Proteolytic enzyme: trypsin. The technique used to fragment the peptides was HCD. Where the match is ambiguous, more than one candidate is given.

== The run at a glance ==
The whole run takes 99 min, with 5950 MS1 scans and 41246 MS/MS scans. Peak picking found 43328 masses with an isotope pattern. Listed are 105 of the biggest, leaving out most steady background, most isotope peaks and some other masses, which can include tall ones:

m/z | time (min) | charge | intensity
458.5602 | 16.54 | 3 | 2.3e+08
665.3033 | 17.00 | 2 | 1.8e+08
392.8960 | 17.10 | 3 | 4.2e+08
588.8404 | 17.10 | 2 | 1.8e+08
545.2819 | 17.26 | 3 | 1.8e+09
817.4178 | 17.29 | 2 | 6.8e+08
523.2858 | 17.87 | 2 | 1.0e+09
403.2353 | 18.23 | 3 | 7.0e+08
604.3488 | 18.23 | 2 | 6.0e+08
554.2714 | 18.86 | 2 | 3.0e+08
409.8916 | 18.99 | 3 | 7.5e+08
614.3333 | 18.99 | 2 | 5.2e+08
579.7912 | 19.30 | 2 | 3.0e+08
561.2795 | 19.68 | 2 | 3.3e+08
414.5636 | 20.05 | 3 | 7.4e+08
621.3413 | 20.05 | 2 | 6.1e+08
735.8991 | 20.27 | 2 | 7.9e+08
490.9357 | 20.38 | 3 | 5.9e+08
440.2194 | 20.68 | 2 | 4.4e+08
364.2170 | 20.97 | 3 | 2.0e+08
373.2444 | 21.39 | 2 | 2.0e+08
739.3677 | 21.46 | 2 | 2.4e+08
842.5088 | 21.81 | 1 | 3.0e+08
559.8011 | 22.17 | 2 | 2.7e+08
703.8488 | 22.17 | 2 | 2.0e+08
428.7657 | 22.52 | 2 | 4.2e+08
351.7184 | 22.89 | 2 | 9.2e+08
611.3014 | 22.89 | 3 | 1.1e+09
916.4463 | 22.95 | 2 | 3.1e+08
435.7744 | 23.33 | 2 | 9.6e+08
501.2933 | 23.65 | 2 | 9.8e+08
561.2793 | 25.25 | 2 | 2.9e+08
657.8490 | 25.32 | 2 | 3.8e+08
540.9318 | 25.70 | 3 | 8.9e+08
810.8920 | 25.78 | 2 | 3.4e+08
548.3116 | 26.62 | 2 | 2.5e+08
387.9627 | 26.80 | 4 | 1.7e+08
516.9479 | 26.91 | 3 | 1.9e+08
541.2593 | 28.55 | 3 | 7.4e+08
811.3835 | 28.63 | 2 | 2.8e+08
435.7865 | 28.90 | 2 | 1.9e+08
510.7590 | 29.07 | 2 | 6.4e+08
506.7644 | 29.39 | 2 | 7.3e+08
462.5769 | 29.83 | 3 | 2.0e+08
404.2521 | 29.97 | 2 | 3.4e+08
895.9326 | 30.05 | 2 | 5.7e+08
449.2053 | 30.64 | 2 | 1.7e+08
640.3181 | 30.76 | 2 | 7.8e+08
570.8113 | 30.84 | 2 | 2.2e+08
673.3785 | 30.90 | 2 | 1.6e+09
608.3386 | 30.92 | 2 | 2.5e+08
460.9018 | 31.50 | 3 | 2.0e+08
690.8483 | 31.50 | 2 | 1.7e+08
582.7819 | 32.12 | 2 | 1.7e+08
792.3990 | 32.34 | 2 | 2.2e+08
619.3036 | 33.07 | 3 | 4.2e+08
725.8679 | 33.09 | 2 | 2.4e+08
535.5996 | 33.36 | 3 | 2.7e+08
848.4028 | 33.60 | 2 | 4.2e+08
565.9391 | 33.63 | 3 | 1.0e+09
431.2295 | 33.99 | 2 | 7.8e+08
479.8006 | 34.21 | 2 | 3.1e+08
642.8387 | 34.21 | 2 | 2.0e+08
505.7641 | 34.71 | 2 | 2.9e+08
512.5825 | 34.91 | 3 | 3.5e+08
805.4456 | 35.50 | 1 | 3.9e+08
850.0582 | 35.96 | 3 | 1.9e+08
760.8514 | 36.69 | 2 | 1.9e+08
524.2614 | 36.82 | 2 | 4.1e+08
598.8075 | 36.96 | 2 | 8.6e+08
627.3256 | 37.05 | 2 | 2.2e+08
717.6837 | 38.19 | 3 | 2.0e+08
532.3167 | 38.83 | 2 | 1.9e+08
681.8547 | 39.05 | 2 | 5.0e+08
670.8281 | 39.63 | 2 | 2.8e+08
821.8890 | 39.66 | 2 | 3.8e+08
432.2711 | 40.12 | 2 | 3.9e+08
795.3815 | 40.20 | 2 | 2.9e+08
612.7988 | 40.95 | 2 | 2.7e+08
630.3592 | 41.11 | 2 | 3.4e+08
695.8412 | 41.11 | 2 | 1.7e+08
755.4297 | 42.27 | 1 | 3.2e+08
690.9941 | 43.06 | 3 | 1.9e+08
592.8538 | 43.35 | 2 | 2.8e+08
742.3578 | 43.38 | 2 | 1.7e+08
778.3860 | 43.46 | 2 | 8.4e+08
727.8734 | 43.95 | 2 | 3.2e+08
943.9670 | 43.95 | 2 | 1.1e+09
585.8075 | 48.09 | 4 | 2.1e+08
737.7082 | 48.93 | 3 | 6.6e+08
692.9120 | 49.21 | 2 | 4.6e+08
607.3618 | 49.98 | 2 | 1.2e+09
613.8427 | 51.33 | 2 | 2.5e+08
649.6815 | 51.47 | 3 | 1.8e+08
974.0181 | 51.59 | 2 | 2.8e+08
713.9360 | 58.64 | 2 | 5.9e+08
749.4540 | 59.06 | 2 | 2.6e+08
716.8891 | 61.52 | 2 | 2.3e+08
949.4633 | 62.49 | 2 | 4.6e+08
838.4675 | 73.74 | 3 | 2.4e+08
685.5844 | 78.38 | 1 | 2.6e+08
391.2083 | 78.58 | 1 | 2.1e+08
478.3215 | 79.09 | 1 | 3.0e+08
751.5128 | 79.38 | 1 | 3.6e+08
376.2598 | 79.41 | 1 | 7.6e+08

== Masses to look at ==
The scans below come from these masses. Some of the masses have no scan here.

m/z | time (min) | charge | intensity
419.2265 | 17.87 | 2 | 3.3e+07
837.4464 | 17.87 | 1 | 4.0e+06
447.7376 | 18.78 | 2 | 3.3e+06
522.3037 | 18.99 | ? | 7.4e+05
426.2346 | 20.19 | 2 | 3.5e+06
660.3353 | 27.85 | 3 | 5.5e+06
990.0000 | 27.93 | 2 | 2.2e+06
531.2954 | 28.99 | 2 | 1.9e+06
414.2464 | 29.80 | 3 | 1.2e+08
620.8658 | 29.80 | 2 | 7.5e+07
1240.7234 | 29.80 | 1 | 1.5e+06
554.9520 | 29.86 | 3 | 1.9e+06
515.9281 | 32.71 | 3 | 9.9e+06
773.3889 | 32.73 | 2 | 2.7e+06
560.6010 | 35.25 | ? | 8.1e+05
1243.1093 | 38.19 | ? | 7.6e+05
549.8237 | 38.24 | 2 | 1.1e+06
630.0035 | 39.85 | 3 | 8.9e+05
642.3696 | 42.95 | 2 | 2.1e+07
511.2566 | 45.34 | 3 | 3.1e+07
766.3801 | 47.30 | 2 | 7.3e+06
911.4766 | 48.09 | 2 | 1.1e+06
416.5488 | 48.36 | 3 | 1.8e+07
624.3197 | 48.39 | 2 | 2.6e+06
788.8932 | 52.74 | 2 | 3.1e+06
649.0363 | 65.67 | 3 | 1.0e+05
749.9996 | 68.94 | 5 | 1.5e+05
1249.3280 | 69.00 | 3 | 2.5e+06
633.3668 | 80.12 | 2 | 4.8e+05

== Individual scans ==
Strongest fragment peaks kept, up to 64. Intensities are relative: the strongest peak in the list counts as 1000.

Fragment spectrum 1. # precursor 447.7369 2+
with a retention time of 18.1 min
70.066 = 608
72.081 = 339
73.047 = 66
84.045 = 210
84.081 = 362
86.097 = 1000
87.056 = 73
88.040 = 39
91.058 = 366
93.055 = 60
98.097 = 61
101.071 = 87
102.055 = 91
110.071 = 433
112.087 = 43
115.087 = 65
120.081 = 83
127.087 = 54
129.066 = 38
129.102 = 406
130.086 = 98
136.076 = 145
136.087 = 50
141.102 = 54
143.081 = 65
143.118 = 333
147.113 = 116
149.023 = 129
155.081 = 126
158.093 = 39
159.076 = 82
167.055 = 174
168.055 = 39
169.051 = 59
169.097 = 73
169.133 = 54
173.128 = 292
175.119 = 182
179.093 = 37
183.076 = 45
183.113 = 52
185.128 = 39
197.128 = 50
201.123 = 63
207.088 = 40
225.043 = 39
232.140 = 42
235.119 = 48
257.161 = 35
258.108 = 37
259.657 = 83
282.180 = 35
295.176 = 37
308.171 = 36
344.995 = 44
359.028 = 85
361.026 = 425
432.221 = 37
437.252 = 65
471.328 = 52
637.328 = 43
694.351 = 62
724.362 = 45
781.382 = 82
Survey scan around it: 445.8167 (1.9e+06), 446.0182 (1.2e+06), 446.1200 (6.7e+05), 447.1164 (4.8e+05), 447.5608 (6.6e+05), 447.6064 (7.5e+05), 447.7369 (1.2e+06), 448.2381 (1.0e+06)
Candidate peptides:
- LSAE(+57.02)YVR: 50%
Annotation: 175.12 -> y(1), 437.25 -> y(3), 694.35 -> y(5), 781.38 -> y(6), 201.12 -> b(2), 158.09 -> y(1)-NH3, 257.16 -> y(2)-NH3, 183.11 -> b(2)-H2O, 173.13 -> a(2), 72.08 -> imm(V), 86.10 -> imm(L/I), 112.09 -> imm(R-NH3), 136.08 -> imm(Y)

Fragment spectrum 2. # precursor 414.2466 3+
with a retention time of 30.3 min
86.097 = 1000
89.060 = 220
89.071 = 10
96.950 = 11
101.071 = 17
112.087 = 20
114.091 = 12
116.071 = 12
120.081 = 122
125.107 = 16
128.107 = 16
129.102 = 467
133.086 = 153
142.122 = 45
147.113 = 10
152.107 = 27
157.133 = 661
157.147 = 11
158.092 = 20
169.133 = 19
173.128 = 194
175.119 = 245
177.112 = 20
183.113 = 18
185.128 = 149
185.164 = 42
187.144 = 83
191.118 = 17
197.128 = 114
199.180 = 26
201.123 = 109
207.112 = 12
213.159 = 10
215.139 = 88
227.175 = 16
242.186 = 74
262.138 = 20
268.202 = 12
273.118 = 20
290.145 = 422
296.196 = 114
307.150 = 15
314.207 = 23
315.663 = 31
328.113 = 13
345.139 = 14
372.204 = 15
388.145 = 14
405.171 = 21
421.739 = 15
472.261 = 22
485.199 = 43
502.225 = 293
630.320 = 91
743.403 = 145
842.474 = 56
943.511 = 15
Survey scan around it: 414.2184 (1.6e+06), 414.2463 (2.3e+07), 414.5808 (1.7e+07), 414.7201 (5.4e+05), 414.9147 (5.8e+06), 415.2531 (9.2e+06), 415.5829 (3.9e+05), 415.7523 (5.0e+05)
Candidate peptides:
- AILTVLKPDDR: 99%
Annotation: 175.12 -> y(1), 290.15 -> y(2), 405.17 -> y(3), 502.23 -> y(4), 630.32 -> y(5), 315.66 -> y(5)++, 743.40 -> y(6), 372.20 -> y(6)++, 842.47 -> y(7), 421.74 -> y(7)++, 943.51 -> y(8), 472.26 -> y(8)++, 185.13 -> b(2), 158.09 -> y(1)-NH3, 273.12 -> y(2)-NH3, 388.15 -> y(3)-NH3, 485.20 -> y(4)-NH3, 307.15 -> y(5)-NH3++, 157.13 -> a(2), 173.13 -> int. TV-CO, 183.11 -> int. TV-H2O, 185.16 -> int. VL-CO, 187.14 -> int. LT-CO, 197.13 -> int. LT-H2O, 199.18 -> int. IL-CO, 201.12 -> int. TV, 213.16 -> int. VL, 215.14 -> int. LT, 227.18 -> int. IL, 242.19 -> int. LK, 296.20 -> int. LTV-H2O, 314.21 -> int. LTV, 328.11 -> int. PDD, 86.10 -> imm(L/I), 112.09 -> imm(R-NH3)

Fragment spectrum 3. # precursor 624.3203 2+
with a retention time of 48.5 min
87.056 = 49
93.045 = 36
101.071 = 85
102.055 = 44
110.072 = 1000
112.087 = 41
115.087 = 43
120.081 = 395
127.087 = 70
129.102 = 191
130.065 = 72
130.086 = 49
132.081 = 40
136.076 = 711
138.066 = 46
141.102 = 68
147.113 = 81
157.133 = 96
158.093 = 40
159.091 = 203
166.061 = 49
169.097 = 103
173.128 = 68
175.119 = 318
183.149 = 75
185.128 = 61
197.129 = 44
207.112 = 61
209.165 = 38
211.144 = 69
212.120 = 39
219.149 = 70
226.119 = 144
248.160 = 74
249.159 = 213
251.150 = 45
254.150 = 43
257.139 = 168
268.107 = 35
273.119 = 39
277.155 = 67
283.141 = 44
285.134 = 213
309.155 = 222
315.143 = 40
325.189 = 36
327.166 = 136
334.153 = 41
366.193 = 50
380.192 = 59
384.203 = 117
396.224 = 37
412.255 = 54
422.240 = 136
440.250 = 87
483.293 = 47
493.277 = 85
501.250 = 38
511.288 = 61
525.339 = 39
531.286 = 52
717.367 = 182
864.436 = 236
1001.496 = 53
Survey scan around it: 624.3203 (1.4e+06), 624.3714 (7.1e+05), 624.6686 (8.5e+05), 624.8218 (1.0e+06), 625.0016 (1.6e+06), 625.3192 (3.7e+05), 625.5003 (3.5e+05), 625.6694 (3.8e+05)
Candidate peptides:
- VFHFWQIDR: 99%
Annotation: 175.12 -> y(1), 531.29 -> y(4), 717.37 -> y(5), 864.44 -> y(6), 1001.50 -> y(7), 501.25 -> y(7)++, 384.20 -> b(3), 158.09 -> y(1)-NH3, 273.12 -> y(2)-NH3, 257.14 -> y(4)-H2O++, 366.19 -> b(3)-H2O, 219.15 -> a(2), 285.13 -> int. FH, 315.14 -> int. WQ, 334.15 -> int. FW, 101.07 -> imm(Q), 110.07 -> imm(H), 112.09 -> imm(R-NH3), 120.08 -> imm(F), 159.09 -> imm(W)

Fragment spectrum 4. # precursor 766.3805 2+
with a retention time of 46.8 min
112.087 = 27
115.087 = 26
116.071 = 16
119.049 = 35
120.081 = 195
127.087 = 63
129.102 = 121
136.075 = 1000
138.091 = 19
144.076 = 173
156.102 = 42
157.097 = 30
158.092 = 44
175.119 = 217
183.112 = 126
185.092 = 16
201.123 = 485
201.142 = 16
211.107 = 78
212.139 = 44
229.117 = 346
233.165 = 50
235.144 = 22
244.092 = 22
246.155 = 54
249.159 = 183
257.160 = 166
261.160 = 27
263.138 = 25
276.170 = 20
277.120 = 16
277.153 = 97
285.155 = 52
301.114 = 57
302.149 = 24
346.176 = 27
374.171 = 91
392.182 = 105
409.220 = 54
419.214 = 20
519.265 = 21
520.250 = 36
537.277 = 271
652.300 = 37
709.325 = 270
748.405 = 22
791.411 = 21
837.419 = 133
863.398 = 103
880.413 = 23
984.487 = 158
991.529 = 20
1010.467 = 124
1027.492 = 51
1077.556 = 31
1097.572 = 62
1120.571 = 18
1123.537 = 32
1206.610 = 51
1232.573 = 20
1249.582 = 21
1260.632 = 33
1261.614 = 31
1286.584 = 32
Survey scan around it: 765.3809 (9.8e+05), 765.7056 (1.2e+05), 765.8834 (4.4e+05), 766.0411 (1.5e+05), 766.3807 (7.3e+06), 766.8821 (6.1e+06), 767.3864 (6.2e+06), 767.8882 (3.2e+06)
Candidate peptides:
- EVYLFK(+43.01)GDQYAR: 35%
Annotation: 175.12 -> y(1), 246.16 -> y(2), 409.22 -> y(3), 537.28 -> y(4), 652.30 -> y(5), 709.33 -> y(6), 880.41 -> y(7), 1027.49 -> y(8), 229.12 -> b(2), 392.18 -> b(3), 1123.54 -> b(9), 158.09 -> y(1)-NH3, 519.27 -> y(4)-H2O, 520.25 -> y(4)-NH3, 863.40 -> y(7)-NH3, 1010.47 -> y(8)-NH3, 211.11 -> b(2)-H2O, 374.17 -> b(3)-H2O, 201.12 -> a(2), 233.17 -> int. LF-CO, 235.14 -> int. VY-CO, 244.09 -> int. DQ, 249.16 -> int. YL-CO, 261.16 -> int. LF, 263.14 -> int. VY, 277.15 -> int. YL, 301.11 -> int. GDQ, 112.09 -> imm(R-NH3), 120.08 -> imm(F), 136.08 -> imm(Y)

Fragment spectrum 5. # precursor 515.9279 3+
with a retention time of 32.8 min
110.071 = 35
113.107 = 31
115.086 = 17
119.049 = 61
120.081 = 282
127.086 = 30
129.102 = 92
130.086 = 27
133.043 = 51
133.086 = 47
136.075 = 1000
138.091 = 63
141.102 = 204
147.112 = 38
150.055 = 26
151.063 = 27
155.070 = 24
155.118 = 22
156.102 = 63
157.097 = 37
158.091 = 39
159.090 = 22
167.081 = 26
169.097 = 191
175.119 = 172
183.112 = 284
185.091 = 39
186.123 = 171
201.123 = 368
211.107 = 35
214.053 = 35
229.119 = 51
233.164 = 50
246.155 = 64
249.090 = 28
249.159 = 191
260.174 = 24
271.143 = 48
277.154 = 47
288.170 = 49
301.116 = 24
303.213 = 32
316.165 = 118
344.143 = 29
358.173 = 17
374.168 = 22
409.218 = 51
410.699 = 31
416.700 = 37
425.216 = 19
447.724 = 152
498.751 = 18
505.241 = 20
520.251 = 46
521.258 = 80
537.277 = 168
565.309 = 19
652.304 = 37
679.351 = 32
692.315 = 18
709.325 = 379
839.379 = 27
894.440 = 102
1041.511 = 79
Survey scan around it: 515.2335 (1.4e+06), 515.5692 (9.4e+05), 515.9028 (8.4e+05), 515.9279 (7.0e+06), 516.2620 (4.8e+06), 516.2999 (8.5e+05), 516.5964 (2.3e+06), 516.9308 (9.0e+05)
Candidate peptides:
- EVYLFK(+57.02)GDQYAR: 90%
Annotation: 175.12 -> y(1), 246.16 -> y(2), 409.22 -> y(3), 537.28 -> y(4), 652.30 -> y(5), 709.33 -> y(6), 894.44 -> y(7), 447.72 -> y(7)++, 1041.51 -> y(8), 521.26 -> y(8)++, 229.12 -> b(2), 158.09 -> y(1)-NH3, 520.25 -> y(4)-NH3, 211.11 -> b(2)-H2O, 374.17 -> b(3)-H2O, 201.12 -> a(2), 249.16 -> int. YL-CO, 277.15 -> int. YL, 301.12 -> int. GDQ, 358.17 -> int. K(+57.02)GD, 505.24 -> int. FK(+57.02)GD, 120.08 -> imm(F), 136.08 -> imm(Y)

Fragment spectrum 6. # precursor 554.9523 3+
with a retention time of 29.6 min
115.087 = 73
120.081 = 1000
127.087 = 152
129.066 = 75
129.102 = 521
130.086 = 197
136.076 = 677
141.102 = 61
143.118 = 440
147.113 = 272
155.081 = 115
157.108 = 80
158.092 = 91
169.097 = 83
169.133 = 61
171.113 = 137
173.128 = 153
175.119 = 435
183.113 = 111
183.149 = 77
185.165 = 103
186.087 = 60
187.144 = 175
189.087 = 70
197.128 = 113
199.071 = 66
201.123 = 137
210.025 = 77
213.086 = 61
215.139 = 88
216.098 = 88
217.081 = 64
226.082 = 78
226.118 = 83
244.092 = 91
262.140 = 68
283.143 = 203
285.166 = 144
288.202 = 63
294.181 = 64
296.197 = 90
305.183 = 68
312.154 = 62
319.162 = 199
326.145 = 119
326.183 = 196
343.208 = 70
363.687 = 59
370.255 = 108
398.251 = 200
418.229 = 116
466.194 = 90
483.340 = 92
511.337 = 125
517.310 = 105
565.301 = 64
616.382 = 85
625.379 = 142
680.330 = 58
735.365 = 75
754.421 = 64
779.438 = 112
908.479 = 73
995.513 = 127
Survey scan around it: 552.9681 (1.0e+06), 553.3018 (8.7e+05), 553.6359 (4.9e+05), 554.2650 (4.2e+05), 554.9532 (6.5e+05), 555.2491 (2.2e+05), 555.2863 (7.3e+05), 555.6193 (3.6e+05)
Candidate peptides:
- RQLLNETNEFVGDK: 99%
Annotation: 147.11 -> y(1), 262.14 -> y(2), 319.16 -> y(3), 418.23 -> y(4), 565.30 -> y(5), 285.17 -> b(2), 398.25 -> b(3), 511.34 -> b(4), 625.38 -> b(5), 754.42 -> b(6), 129.10 -> y(1)-H2O, 130.09 -> y(1)-NH3, 370.26 -> a(3), 483.34 -> a(4), 120.08 -> imm(F)

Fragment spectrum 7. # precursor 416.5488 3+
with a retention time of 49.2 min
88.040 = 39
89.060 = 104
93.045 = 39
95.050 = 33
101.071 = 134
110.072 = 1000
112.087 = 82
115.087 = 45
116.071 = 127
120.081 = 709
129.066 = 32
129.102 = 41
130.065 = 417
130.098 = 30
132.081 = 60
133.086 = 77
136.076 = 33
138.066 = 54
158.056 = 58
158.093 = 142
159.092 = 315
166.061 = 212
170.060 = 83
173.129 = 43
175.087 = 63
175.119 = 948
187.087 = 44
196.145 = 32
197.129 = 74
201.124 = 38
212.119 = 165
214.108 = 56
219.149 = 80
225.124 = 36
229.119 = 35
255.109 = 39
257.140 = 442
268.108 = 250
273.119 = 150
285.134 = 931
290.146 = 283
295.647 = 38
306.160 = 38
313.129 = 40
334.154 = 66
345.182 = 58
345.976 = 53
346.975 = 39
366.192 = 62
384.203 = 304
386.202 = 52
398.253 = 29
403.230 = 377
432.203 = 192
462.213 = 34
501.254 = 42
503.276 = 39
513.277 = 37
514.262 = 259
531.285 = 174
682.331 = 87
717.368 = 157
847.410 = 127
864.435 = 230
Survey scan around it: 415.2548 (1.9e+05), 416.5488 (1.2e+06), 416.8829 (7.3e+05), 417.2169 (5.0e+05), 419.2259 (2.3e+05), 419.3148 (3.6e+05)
The same neutral mass as scan 3, at another charge. The peaks in common include that scan's b(3), y(1), y(4), y(5), y(6) and y(7)++.
Candidate peptides:
- VFHFWQIDR: 99%
Annotation: 175.12 -> y(1), 290.15 -> y(2), 403.23 -> y(3), 531.29 -> y(4), 717.37 -> y(5), 864.44 -> y(6), 501.25 -> y(7)++, 384.20 -> b(3), 158.09 -> y(1)-NH3, 273.12 -> y(2)-NH3, 386.20 -> y(3)-NH3, 513.28 -> y(4)-H2O, 514.26 -> y(4)-NH3, 257.14 -> y(4)-H2O++, 847.41 -> y(6)-NH3, 366.19 -> b(3)-H2O, 219.15 -> a(2), 201.12 -> int. ID-CO, 229.12 -> int. ID, 285.13 -> int. FH, 306.16 -> int. FW-CO, 334.15 -> int. FW, 432.20 -> int. FHF, 462.21 -> int. FWQ, 88.04 -> imm(D), 101.07 -> imm(Q), 110.07 -> imm(H), 112.09 -> imm(R-NH3), 120.08 -> imm(F), 159.09 -> imm(W)

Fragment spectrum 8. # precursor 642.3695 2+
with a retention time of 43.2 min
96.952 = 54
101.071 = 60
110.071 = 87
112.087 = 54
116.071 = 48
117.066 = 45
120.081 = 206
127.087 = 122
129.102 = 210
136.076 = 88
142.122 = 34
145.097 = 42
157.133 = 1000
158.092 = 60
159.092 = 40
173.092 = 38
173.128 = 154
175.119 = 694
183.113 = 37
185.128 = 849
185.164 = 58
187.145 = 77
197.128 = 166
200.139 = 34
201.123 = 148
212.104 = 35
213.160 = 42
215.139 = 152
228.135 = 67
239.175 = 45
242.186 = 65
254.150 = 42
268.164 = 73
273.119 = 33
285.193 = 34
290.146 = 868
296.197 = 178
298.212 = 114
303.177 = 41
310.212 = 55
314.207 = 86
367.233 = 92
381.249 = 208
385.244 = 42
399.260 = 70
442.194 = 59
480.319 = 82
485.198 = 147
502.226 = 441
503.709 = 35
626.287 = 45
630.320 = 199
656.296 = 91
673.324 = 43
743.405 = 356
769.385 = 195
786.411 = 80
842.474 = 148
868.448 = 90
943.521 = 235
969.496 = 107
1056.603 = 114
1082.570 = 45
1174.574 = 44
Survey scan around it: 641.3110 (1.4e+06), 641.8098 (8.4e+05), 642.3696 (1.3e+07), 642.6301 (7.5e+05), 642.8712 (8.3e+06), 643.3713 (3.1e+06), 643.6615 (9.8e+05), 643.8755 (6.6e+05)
Compared with scan 2, this peptide measures about 43.01 Da heavier. The peaks in common include scan 2's b(2), y(1), y(2) and y(4). Moved by the same mass: that scan's y(5) to 673.32, y(6) to 786.41.
Candidate peptides:
- AILTVLK(+43.01)PDDR: 90%
Annotation: 175.12 -> y(1), 290.15 -> y(2), 502.23 -> y(4), 673.32 -> y(5), 786.41 -> y(6), 185.13 -> b(2), 298.21 -> b(3), 399.26 -> b(4), 158.09 -> y(1)-NH3, 273.12 -> y(2)-NH3, 485.20 -> y(4)-NH3, 656.30 -> y(5)-NH3, 769.39 -> y(6)-NH3, 868.45 -> y(7)-NH3, 969.50 -> y(8)-NH3, 381.25 -> b(4)-H2O, 480.32 -> b(5)-H2O, 157.13 -> a(2), 173.13 -> int. TV-CO, 183.11 -> int. TV-H2O, 185.16 -> int. VL-CO, 187.15 -> int. LT-CO, 197.13 -> int. LT-H2O, 201.12 -> int. TV, 213.16 -> int. VL, 215.14 -> int. LT, 285.19 -> int. LK(+43.01), 296.20 -> int. LTV-H2O, 314.21 -> int. LTV, 112.09 -> imm(R-NH3)

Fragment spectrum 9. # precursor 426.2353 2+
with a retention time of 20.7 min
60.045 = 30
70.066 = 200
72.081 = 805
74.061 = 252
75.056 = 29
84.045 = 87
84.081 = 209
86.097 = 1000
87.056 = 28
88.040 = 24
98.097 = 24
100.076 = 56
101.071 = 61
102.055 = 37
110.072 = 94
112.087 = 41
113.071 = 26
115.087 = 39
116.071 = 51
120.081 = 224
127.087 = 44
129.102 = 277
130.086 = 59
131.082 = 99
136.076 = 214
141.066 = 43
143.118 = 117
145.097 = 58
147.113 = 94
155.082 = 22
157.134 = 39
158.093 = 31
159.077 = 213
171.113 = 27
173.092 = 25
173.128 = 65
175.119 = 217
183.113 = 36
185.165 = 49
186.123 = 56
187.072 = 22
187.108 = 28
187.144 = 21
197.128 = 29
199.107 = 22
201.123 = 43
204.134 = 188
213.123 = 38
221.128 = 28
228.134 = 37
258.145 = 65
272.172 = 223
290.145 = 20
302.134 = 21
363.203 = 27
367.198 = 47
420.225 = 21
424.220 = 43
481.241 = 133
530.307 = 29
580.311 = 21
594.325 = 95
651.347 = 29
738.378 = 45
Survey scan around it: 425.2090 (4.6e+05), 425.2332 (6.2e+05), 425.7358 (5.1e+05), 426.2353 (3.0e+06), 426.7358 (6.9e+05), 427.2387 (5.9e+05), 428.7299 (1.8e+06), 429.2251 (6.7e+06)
Candidate peptides:
- LSAE(+14.02)YVR: 65%
Annotation: 175.12 -> y(1), 580.31 -> y(4), 651.35 -> y(5), 738.38 -> y(6), 201.12 -> b(2), 158.09 -> y(1)-NH3, 420.23 -> y(3)-NH3, 183.11 -> b(2)-H2O, 173.13 -> a(2), 302.13 -> int. SAE(+14.02), 60.05 -> imm(S), 72.08 -> imm(V), 86.10 -> imm(L/I), 112.09 -> imm(R-NH3), 136.08 -> imm(Y)

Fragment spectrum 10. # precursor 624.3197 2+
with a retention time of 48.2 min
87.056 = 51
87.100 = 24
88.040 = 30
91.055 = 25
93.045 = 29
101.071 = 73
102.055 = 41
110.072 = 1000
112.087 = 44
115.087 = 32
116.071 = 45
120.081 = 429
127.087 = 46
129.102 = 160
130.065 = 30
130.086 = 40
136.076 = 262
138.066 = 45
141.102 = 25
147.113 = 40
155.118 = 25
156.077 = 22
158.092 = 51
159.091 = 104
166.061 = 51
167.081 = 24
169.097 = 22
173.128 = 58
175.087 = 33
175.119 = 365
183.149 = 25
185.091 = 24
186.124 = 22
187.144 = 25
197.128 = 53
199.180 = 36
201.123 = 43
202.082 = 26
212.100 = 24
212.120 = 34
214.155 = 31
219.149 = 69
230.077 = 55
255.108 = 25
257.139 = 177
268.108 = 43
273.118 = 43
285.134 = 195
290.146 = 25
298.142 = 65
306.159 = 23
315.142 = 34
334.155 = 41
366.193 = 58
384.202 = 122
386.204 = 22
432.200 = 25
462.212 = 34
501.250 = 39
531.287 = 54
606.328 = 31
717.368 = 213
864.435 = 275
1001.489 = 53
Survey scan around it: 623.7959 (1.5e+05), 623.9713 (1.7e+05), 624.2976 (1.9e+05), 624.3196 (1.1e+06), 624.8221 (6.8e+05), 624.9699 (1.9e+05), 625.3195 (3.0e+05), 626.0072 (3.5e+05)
Same neutral mass as scan 7, in a different charge state. The peaks in common include scan 7's b(3), y(1), y(2), y(4), y(5), y(6) and y(7)++.
Candidate peptides:
- VFHFWQIDR: 99%
Annotation: 175.12 -> y(1), 290.15 -> y(2), 531.29 -> y(4), 717.37 -> y(5), 864.44 -> y(6), 1001.49 -> y(7), 501.25 -> y(7)++, 384.20 -> b(3), 158.09 -> y(1)-NH3, 273.12 -> y(2)-NH3, 386.20 -> y(3)-NH3, 257.14 -> y(4)-H2O++, 366.19 -> b(3)-H2O, 219.15 -> a(2), 285.13 -> int. FH, 306.16 -> int. FW-CO, 315.14 -> int. WQ, 334.16 -> int. FW, 432.20 -> int. FHF, 462.21 -> int. FWQ, 88.04 -> imm(D), 101.07 -> imm(Q), 110.07 -> imm(H), 112.09 -> imm(R-NH3), 120.08 -> imm(F), 159.09 -> imm(W)

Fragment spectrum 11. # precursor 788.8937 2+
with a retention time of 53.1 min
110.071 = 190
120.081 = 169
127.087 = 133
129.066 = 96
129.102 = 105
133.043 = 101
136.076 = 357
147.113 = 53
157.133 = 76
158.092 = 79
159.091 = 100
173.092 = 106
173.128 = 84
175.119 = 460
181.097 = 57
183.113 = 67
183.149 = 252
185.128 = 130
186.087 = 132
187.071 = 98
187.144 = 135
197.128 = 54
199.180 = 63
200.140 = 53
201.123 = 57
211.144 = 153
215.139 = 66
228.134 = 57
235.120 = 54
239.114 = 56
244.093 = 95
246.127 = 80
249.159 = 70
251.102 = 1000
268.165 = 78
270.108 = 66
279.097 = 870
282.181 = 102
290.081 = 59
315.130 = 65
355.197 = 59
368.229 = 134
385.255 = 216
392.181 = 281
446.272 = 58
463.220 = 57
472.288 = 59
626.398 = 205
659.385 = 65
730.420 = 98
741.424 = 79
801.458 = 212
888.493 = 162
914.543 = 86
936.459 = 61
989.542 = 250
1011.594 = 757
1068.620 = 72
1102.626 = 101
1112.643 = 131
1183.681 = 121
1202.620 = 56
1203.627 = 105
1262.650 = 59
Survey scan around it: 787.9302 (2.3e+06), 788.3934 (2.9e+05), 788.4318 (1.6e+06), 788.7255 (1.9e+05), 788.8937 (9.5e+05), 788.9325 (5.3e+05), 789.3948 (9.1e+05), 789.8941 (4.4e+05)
Candidate peptides:
- AGGEC(+57.02)LTFDQLPLR: 99%
Annotation: 175.12 -> y(1), 385.26 -> y(3), 626.40 -> y(5), 741.42 -> y(6), 888.49 -> y(7), 989.54 -> y(8), 1102.63 -> y(9), 1262.65 -> y(10), 129.07 -> b(2), 186.09 -> b(3), 315.13 -> b(4), 368.23 -> y(3)-NH3, 158.09 -> a(3), 244.09 -> int. GGE, 120.08 -> imm(F), 133.04 -> imm(C(cam))
Likely also present: DYLATPIAANVSLAR (2+), giving 279.10 -> b(2), 392.18 -> b(3), 446.27 -> y(4), 463.22 -> b(4), 659.39 -> y(6), 730.42 -> y(7), 801.46 -> y(8), 914.54 -> y(9), 1011.59 -> y(10), 1112.64 -> y(11), 1183.68 -> y(12)

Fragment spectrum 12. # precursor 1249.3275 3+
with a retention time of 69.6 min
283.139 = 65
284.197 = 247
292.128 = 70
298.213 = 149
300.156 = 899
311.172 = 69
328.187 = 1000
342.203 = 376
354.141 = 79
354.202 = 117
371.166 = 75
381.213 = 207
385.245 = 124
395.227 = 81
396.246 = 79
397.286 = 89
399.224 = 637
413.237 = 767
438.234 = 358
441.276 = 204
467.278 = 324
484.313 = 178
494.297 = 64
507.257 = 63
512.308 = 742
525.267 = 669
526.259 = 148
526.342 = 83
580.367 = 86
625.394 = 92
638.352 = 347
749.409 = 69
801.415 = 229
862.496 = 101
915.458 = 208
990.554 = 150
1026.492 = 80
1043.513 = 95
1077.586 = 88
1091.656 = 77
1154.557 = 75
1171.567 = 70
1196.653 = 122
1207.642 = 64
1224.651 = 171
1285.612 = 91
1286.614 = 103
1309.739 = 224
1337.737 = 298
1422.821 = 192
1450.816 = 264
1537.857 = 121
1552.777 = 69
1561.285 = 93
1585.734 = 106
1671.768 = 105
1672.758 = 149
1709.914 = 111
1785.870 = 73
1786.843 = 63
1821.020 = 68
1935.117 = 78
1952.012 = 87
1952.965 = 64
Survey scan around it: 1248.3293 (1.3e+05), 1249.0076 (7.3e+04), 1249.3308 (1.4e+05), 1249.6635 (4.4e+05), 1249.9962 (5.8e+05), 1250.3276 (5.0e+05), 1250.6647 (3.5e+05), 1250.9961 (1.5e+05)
Candidate peptides:
- VLDLAIPVNRPGQLQSFLLSGNQNQQNYLSGFSK: 90%
Annotation: 381.21 -> y(3), 438.23 -> y(4), 525.27 -> y(5), 638.35 -> y(6), 801.42 -> y(7), 915.46 -> y(8), 1043.51 -> y(9), 1171.57 -> y(10), 1285.61 -> y(11), 1671.77 -> y(15), 1561.29 -> y(28)++, 1709.91 -> y(31)++, 328.19 -> b(3), 441.28 -> b(4), 512.31 -> b(5), 625.39 -> b(6), 1091.66 -> b(10), 507.26 -> y(5)-H2O, 1026.49 -> y(9)-NH3, 1154.56 -> y(10)-NH3, 1552.78 -> y(28)-NH3++, 494.30 -> b(5)-H2O, 484.31 -> a(5), 283.14 -> int. PGQ, 292.13 -> int. SGF, 298.21 -> int. LAI, 300.16 -> int. DLA, 311.17 -> int. PVN, 342.20 -> int. LDL, 371.17 -> int. QNQ, 413.24 -> int. LDLA, 1286.61 -> y(11) iso1, 1672.76 -> y(15) iso1

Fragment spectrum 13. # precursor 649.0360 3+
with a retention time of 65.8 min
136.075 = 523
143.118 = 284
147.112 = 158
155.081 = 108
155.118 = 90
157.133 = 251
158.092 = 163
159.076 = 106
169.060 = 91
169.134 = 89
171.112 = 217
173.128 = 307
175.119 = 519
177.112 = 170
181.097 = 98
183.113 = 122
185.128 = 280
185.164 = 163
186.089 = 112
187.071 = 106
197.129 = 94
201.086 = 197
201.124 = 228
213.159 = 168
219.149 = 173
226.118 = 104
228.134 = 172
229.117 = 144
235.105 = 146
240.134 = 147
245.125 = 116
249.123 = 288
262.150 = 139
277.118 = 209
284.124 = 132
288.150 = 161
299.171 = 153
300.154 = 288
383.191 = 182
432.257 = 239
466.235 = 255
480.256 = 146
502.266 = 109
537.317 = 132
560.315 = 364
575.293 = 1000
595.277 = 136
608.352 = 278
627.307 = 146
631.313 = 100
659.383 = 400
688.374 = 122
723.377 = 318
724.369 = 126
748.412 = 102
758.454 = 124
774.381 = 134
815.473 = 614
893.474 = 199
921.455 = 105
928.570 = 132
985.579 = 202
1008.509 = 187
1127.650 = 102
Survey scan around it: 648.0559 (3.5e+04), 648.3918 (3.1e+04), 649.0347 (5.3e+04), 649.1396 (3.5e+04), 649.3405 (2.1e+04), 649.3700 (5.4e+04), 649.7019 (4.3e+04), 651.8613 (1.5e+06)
Candidate peptides: none found

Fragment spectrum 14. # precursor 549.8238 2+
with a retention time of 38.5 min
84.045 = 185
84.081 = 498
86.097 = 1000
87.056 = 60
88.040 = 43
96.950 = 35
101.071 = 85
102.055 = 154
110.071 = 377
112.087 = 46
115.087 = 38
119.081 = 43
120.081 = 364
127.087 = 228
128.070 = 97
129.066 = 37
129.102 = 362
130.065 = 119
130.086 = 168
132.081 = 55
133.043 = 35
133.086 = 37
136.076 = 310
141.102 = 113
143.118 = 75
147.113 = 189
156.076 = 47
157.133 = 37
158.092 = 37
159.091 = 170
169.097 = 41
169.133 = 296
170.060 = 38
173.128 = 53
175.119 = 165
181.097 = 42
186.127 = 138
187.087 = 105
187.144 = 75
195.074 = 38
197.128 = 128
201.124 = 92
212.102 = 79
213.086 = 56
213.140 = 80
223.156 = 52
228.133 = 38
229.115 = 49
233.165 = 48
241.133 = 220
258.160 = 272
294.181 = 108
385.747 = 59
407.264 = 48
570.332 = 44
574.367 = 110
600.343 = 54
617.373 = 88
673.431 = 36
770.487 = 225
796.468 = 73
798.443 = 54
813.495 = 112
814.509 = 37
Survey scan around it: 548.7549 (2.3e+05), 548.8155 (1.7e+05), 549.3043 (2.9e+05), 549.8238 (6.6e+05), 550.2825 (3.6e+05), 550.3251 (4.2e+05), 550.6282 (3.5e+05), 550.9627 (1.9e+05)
Candidate peptides: unidentified

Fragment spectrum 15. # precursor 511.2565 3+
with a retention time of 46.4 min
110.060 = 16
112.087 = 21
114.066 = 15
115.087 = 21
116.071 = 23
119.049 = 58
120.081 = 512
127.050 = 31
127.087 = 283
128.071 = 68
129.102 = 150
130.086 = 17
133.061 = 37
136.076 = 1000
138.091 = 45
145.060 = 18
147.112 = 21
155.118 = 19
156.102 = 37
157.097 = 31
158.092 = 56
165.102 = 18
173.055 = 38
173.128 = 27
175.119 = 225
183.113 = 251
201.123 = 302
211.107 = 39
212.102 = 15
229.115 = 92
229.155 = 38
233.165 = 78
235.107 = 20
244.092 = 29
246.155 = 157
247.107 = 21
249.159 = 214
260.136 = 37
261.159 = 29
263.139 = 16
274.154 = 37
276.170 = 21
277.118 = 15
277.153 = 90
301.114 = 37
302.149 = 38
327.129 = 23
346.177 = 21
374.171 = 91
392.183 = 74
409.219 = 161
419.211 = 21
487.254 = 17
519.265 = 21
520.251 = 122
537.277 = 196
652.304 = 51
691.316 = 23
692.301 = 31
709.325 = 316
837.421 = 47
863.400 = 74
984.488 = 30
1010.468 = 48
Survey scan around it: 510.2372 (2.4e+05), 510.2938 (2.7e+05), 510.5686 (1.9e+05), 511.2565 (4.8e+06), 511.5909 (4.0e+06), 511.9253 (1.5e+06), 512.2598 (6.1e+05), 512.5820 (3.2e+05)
Candidate peptides: unidentified

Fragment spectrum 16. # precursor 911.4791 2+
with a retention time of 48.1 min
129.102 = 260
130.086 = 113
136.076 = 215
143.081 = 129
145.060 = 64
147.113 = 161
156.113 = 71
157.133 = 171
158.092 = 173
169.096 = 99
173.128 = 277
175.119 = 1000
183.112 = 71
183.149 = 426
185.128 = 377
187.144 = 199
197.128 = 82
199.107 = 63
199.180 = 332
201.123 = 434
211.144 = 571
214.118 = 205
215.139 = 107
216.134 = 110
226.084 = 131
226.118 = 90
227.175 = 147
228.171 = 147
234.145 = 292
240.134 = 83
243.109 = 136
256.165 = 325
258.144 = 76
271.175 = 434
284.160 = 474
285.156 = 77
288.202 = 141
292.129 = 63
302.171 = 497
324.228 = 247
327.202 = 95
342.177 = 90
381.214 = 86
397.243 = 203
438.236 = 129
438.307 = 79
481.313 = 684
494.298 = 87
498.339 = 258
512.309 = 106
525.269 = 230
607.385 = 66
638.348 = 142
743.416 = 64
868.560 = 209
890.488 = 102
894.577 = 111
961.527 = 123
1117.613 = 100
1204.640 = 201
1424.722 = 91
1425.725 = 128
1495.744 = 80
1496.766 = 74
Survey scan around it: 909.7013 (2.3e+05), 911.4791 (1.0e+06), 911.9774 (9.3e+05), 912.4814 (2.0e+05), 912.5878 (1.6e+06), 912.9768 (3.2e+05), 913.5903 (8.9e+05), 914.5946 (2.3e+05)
Candidate peptides:
- IAAAAGYSGVAFNQNVLR: 90%
Annotation: 175.12 -> y(1), 288.20 -> y(2), 743.42 -> y(6), 890.49 -> y(7), 961.53 -> y(8), 1117.61 -> y(10), 1204.64 -> y(11), 1424.72 -> y(13), 1495.74 -> y(14), 185.13 -> b(2), 256.17 -> b(3), 327.20 -> b(4), 158.09 -> y(1)-NH3, 271.18 -> y(2)-NH3, 157.13 -> a(2), 228.17 -> a(3), 214.12 -> int. AAA, 285.16 -> int. AAAA, 292.13 -> int. AGY, 342.18 -> int. QNV, 136.08 -> imm(Y), 1425.73 -> y(13) iso1

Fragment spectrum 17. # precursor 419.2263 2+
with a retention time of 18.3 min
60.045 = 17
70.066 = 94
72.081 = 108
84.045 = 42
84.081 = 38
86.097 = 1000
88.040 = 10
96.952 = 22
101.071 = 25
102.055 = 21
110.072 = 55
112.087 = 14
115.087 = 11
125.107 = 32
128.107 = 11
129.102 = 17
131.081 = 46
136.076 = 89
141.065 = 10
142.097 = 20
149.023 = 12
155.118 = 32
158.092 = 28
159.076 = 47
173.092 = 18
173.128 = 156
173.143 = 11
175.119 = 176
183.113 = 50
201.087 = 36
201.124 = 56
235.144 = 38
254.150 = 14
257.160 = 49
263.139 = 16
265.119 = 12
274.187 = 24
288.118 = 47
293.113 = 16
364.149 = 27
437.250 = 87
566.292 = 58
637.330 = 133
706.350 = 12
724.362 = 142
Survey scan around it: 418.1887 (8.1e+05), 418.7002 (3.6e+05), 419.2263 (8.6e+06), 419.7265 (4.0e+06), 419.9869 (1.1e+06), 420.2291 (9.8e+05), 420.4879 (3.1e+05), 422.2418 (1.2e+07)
Candidate peptides:
- LSAEYVR: 99%
Annotation: 175.12 -> y(1), 274.19 -> y(2), 437.25 -> y(3), 566.29 -> y(4), 637.33 -> y(5), 724.36 -> y(6), 201.12 -> b(2), 158.09 -> y(1)-NH3, 257.16 -> y(2)-NH3, 706.35 -> y(6)-H2O, 183.11 -> b(2)-H2O, 254.15 -> b(3)-H2O, 173.13 -> a(2), 131.08 -> int. SA-CO, 141.07 -> int. SA-H2O, 159.08 -> int. SA, 173.09 -> int. AE-CO, 201.09 -> int. AE, 235.14 -> int. YV-CO, 263.14 -> int. YV, 265.12 -> int. EY-CO, 288.12 -> int. SAE, 293.11 -> int. EY, 364.15 -> int. AEY, 60.05 -> imm(S), 72.08 -> imm(V), 84.05 -> imm(E-H2O), 86.10 -> imm(L/I), 102.06 -> imm(E), 112.09 -> imm(R-NH3), 136.08 -> imm(Y)

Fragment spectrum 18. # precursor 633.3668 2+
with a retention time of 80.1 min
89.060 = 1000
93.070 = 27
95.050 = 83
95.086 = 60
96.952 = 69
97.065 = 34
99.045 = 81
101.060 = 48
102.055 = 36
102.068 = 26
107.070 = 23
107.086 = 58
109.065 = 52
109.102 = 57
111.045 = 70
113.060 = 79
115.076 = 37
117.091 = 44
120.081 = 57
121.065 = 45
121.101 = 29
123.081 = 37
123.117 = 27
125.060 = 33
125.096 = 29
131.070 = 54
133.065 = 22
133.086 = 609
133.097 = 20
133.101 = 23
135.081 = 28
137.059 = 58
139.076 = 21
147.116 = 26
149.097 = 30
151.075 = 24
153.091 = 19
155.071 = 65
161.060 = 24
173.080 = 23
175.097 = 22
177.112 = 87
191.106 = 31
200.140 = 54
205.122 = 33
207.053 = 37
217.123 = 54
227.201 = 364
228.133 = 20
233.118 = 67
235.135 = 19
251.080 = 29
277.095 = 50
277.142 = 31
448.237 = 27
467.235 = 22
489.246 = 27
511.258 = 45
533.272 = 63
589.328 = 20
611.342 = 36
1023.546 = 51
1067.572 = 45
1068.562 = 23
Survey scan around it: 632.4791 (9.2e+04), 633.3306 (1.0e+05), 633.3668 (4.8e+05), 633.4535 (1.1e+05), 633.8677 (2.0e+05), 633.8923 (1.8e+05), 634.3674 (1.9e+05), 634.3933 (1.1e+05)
Candidate peptides: unknown

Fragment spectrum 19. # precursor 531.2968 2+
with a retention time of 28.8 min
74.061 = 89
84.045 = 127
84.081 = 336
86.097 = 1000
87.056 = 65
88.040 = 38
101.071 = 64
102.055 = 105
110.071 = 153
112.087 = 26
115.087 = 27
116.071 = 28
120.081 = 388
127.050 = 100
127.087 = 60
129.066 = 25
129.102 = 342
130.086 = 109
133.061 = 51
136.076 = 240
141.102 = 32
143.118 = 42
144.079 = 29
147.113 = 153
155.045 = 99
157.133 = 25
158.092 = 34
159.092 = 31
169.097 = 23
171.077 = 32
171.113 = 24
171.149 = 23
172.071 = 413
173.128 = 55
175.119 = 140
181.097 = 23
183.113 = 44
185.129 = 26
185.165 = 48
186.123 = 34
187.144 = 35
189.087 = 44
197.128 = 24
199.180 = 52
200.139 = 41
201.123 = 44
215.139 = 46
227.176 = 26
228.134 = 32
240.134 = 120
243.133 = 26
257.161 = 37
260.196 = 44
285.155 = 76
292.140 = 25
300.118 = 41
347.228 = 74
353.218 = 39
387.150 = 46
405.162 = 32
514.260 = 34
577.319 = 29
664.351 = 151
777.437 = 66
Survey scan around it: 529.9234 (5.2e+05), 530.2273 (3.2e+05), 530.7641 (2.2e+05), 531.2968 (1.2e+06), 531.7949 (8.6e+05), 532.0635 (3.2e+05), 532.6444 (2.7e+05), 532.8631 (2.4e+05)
Candidate peptides:
- GNLLSTESLK: 99%
Annotation: 147.11 -> y(1), 260.20 -> y(2), 347.23 -> y(3), 577.32 -> y(5), 664.35 -> y(6), 777.44 -> y(7), 172.07 -> b(2), 285.16 -> b(3), 129.10 -> y(1)-H2O, 130.09 -> y(1)-NH3, 155.05 -> b(2)-NH3, 144.08 -> a(2), 257.16 -> a(3), 405.16 -> int. STES, 74.06 -> imm(T), 84.05 -> imm(E-H2O), 84.08 -> imm(K-NH3), 86.10 -> imm(L/I), 87.06 -> imm(N), 102.06 -> imm(E)

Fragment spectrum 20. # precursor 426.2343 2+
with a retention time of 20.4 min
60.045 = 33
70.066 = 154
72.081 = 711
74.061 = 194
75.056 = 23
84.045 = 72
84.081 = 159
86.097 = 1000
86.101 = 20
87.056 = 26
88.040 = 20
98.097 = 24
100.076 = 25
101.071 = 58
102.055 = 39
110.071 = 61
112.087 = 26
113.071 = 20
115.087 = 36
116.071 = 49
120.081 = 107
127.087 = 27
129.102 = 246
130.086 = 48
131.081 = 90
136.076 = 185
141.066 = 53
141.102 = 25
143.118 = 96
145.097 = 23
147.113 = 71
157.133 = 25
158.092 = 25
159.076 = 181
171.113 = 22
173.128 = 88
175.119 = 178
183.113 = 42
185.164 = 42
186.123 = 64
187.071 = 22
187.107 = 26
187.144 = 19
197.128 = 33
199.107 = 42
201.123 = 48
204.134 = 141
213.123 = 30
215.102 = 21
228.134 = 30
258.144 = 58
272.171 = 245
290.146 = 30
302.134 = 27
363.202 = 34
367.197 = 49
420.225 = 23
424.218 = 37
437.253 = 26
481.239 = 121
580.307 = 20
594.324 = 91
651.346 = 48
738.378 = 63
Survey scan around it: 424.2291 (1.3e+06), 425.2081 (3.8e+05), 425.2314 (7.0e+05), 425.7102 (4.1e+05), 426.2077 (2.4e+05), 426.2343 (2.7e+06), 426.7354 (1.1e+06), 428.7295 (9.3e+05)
Against scan 17, this peptide measures about 14.02 Da heavier. Recurring here: that scan's b(2), y(1) and y(3). Shifted by that mass: scan 17's y(4) to 580.31, y(5) to 651.35, y(6) to 738.38.
Candidate peptides:
- LSAE(+14.02)YVR: 75%
Annotation: 175.12 -> y(1), 437.25 -> y(3), 580.31 -> y(4), 651.35 -> y(5), 738.38 -> y(6), 201.12 -> b(2), 158.09 -> y(1)-NH3, 420.23 -> y(3)-NH3, 183.11 -> b(2)-H2O, 173.13 -> a(2), 131.08 -> int. SA-CO, 141.07 -> int. SA-H2O, 159.08 -> int. SA, 187.11 -> int. AE(+14.02)-CO, 215.10 -> int. AE(+14.02), 302.13 -> int. SAE(+14.02), 60.05 -> imm(S), 72.08 -> imm(V), 86.10 -> imm(L/I), 112.09 -> imm(R-NH3), 136.08 -> imm(Y)

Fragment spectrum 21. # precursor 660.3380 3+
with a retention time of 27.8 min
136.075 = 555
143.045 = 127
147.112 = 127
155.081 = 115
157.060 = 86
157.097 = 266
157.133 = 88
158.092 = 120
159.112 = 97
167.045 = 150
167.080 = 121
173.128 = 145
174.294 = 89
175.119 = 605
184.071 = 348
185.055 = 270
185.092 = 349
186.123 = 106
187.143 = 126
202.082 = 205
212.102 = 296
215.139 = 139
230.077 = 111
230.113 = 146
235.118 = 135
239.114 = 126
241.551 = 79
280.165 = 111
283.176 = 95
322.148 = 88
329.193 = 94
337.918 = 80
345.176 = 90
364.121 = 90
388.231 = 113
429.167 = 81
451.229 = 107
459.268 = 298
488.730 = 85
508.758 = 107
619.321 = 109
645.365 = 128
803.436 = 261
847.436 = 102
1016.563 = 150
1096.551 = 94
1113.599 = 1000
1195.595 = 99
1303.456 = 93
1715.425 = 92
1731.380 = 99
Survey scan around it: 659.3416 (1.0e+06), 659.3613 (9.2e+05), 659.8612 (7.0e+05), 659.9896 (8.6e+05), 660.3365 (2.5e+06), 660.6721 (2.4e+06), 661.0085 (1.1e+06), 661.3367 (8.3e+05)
Candidate peptides:
- NDPSLTTHPGGVSASVAAAAR: 90%
Annotation: 175.12 -> y(1), 388.23 -> y(4), 459.27 -> y(5), 645.37 -> y(7), 803.44 -> y(9), 1113.60 -> y(13), 230.08 -> b(2), 158.09 -> y(1)-NH3, 202.08 -> a(2), 212.10 -> int. PGG, 345.18 -> int. VSAS

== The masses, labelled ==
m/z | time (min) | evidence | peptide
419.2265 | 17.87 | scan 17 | LSAEYVR
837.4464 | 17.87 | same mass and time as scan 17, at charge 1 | LSAEYVR
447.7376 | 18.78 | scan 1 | LSAE(+57.02)YVR (only a guess)
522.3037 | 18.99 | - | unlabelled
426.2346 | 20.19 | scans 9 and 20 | LSAE(+14.02)YVR (uncertain)
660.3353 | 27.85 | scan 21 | NDPSLTTHPGGVSASVAAAAR
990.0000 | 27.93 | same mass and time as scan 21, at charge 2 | NDPSLTTHPGGVSASVAAAAR
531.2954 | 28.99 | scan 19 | GNLLSTESLK
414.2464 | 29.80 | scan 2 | AILTVLKPDDR
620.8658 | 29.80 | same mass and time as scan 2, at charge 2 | AILTVLKPDDR
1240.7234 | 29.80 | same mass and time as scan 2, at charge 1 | AILTVLKPDDR
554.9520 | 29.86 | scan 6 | RQLLNETNEFVGDK
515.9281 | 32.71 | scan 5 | EVYLFK(+57.02)GDQYAR
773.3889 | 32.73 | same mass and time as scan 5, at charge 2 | EVYLFK(+57.02)GDQYAR
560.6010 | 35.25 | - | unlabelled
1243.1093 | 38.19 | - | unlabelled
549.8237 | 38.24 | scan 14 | unlabelled
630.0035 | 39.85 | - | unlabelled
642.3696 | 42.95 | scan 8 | AILTVLK(+43.01)PDDR
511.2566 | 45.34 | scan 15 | unlabelled
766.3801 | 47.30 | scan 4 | EVYLFK(+43.01)GDQYAR (only a guess)
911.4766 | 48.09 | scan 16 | IAAAAGYSGVAFNQNVLR
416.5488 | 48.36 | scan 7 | VFHFWQIDR
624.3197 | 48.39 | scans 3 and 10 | VFHFWQIDR
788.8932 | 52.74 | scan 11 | AGGEC(+57.02)LTFDQLPLR
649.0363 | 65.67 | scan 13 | unlabelled
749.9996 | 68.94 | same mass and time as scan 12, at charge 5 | VLDLAIPVNRPGQLQSFLLSGNQNQQNYLSGFSK
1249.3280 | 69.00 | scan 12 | VLDLAIPVNRPGQLQSFLLSGNQNQQNYLSGFSK
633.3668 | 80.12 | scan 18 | unlabelled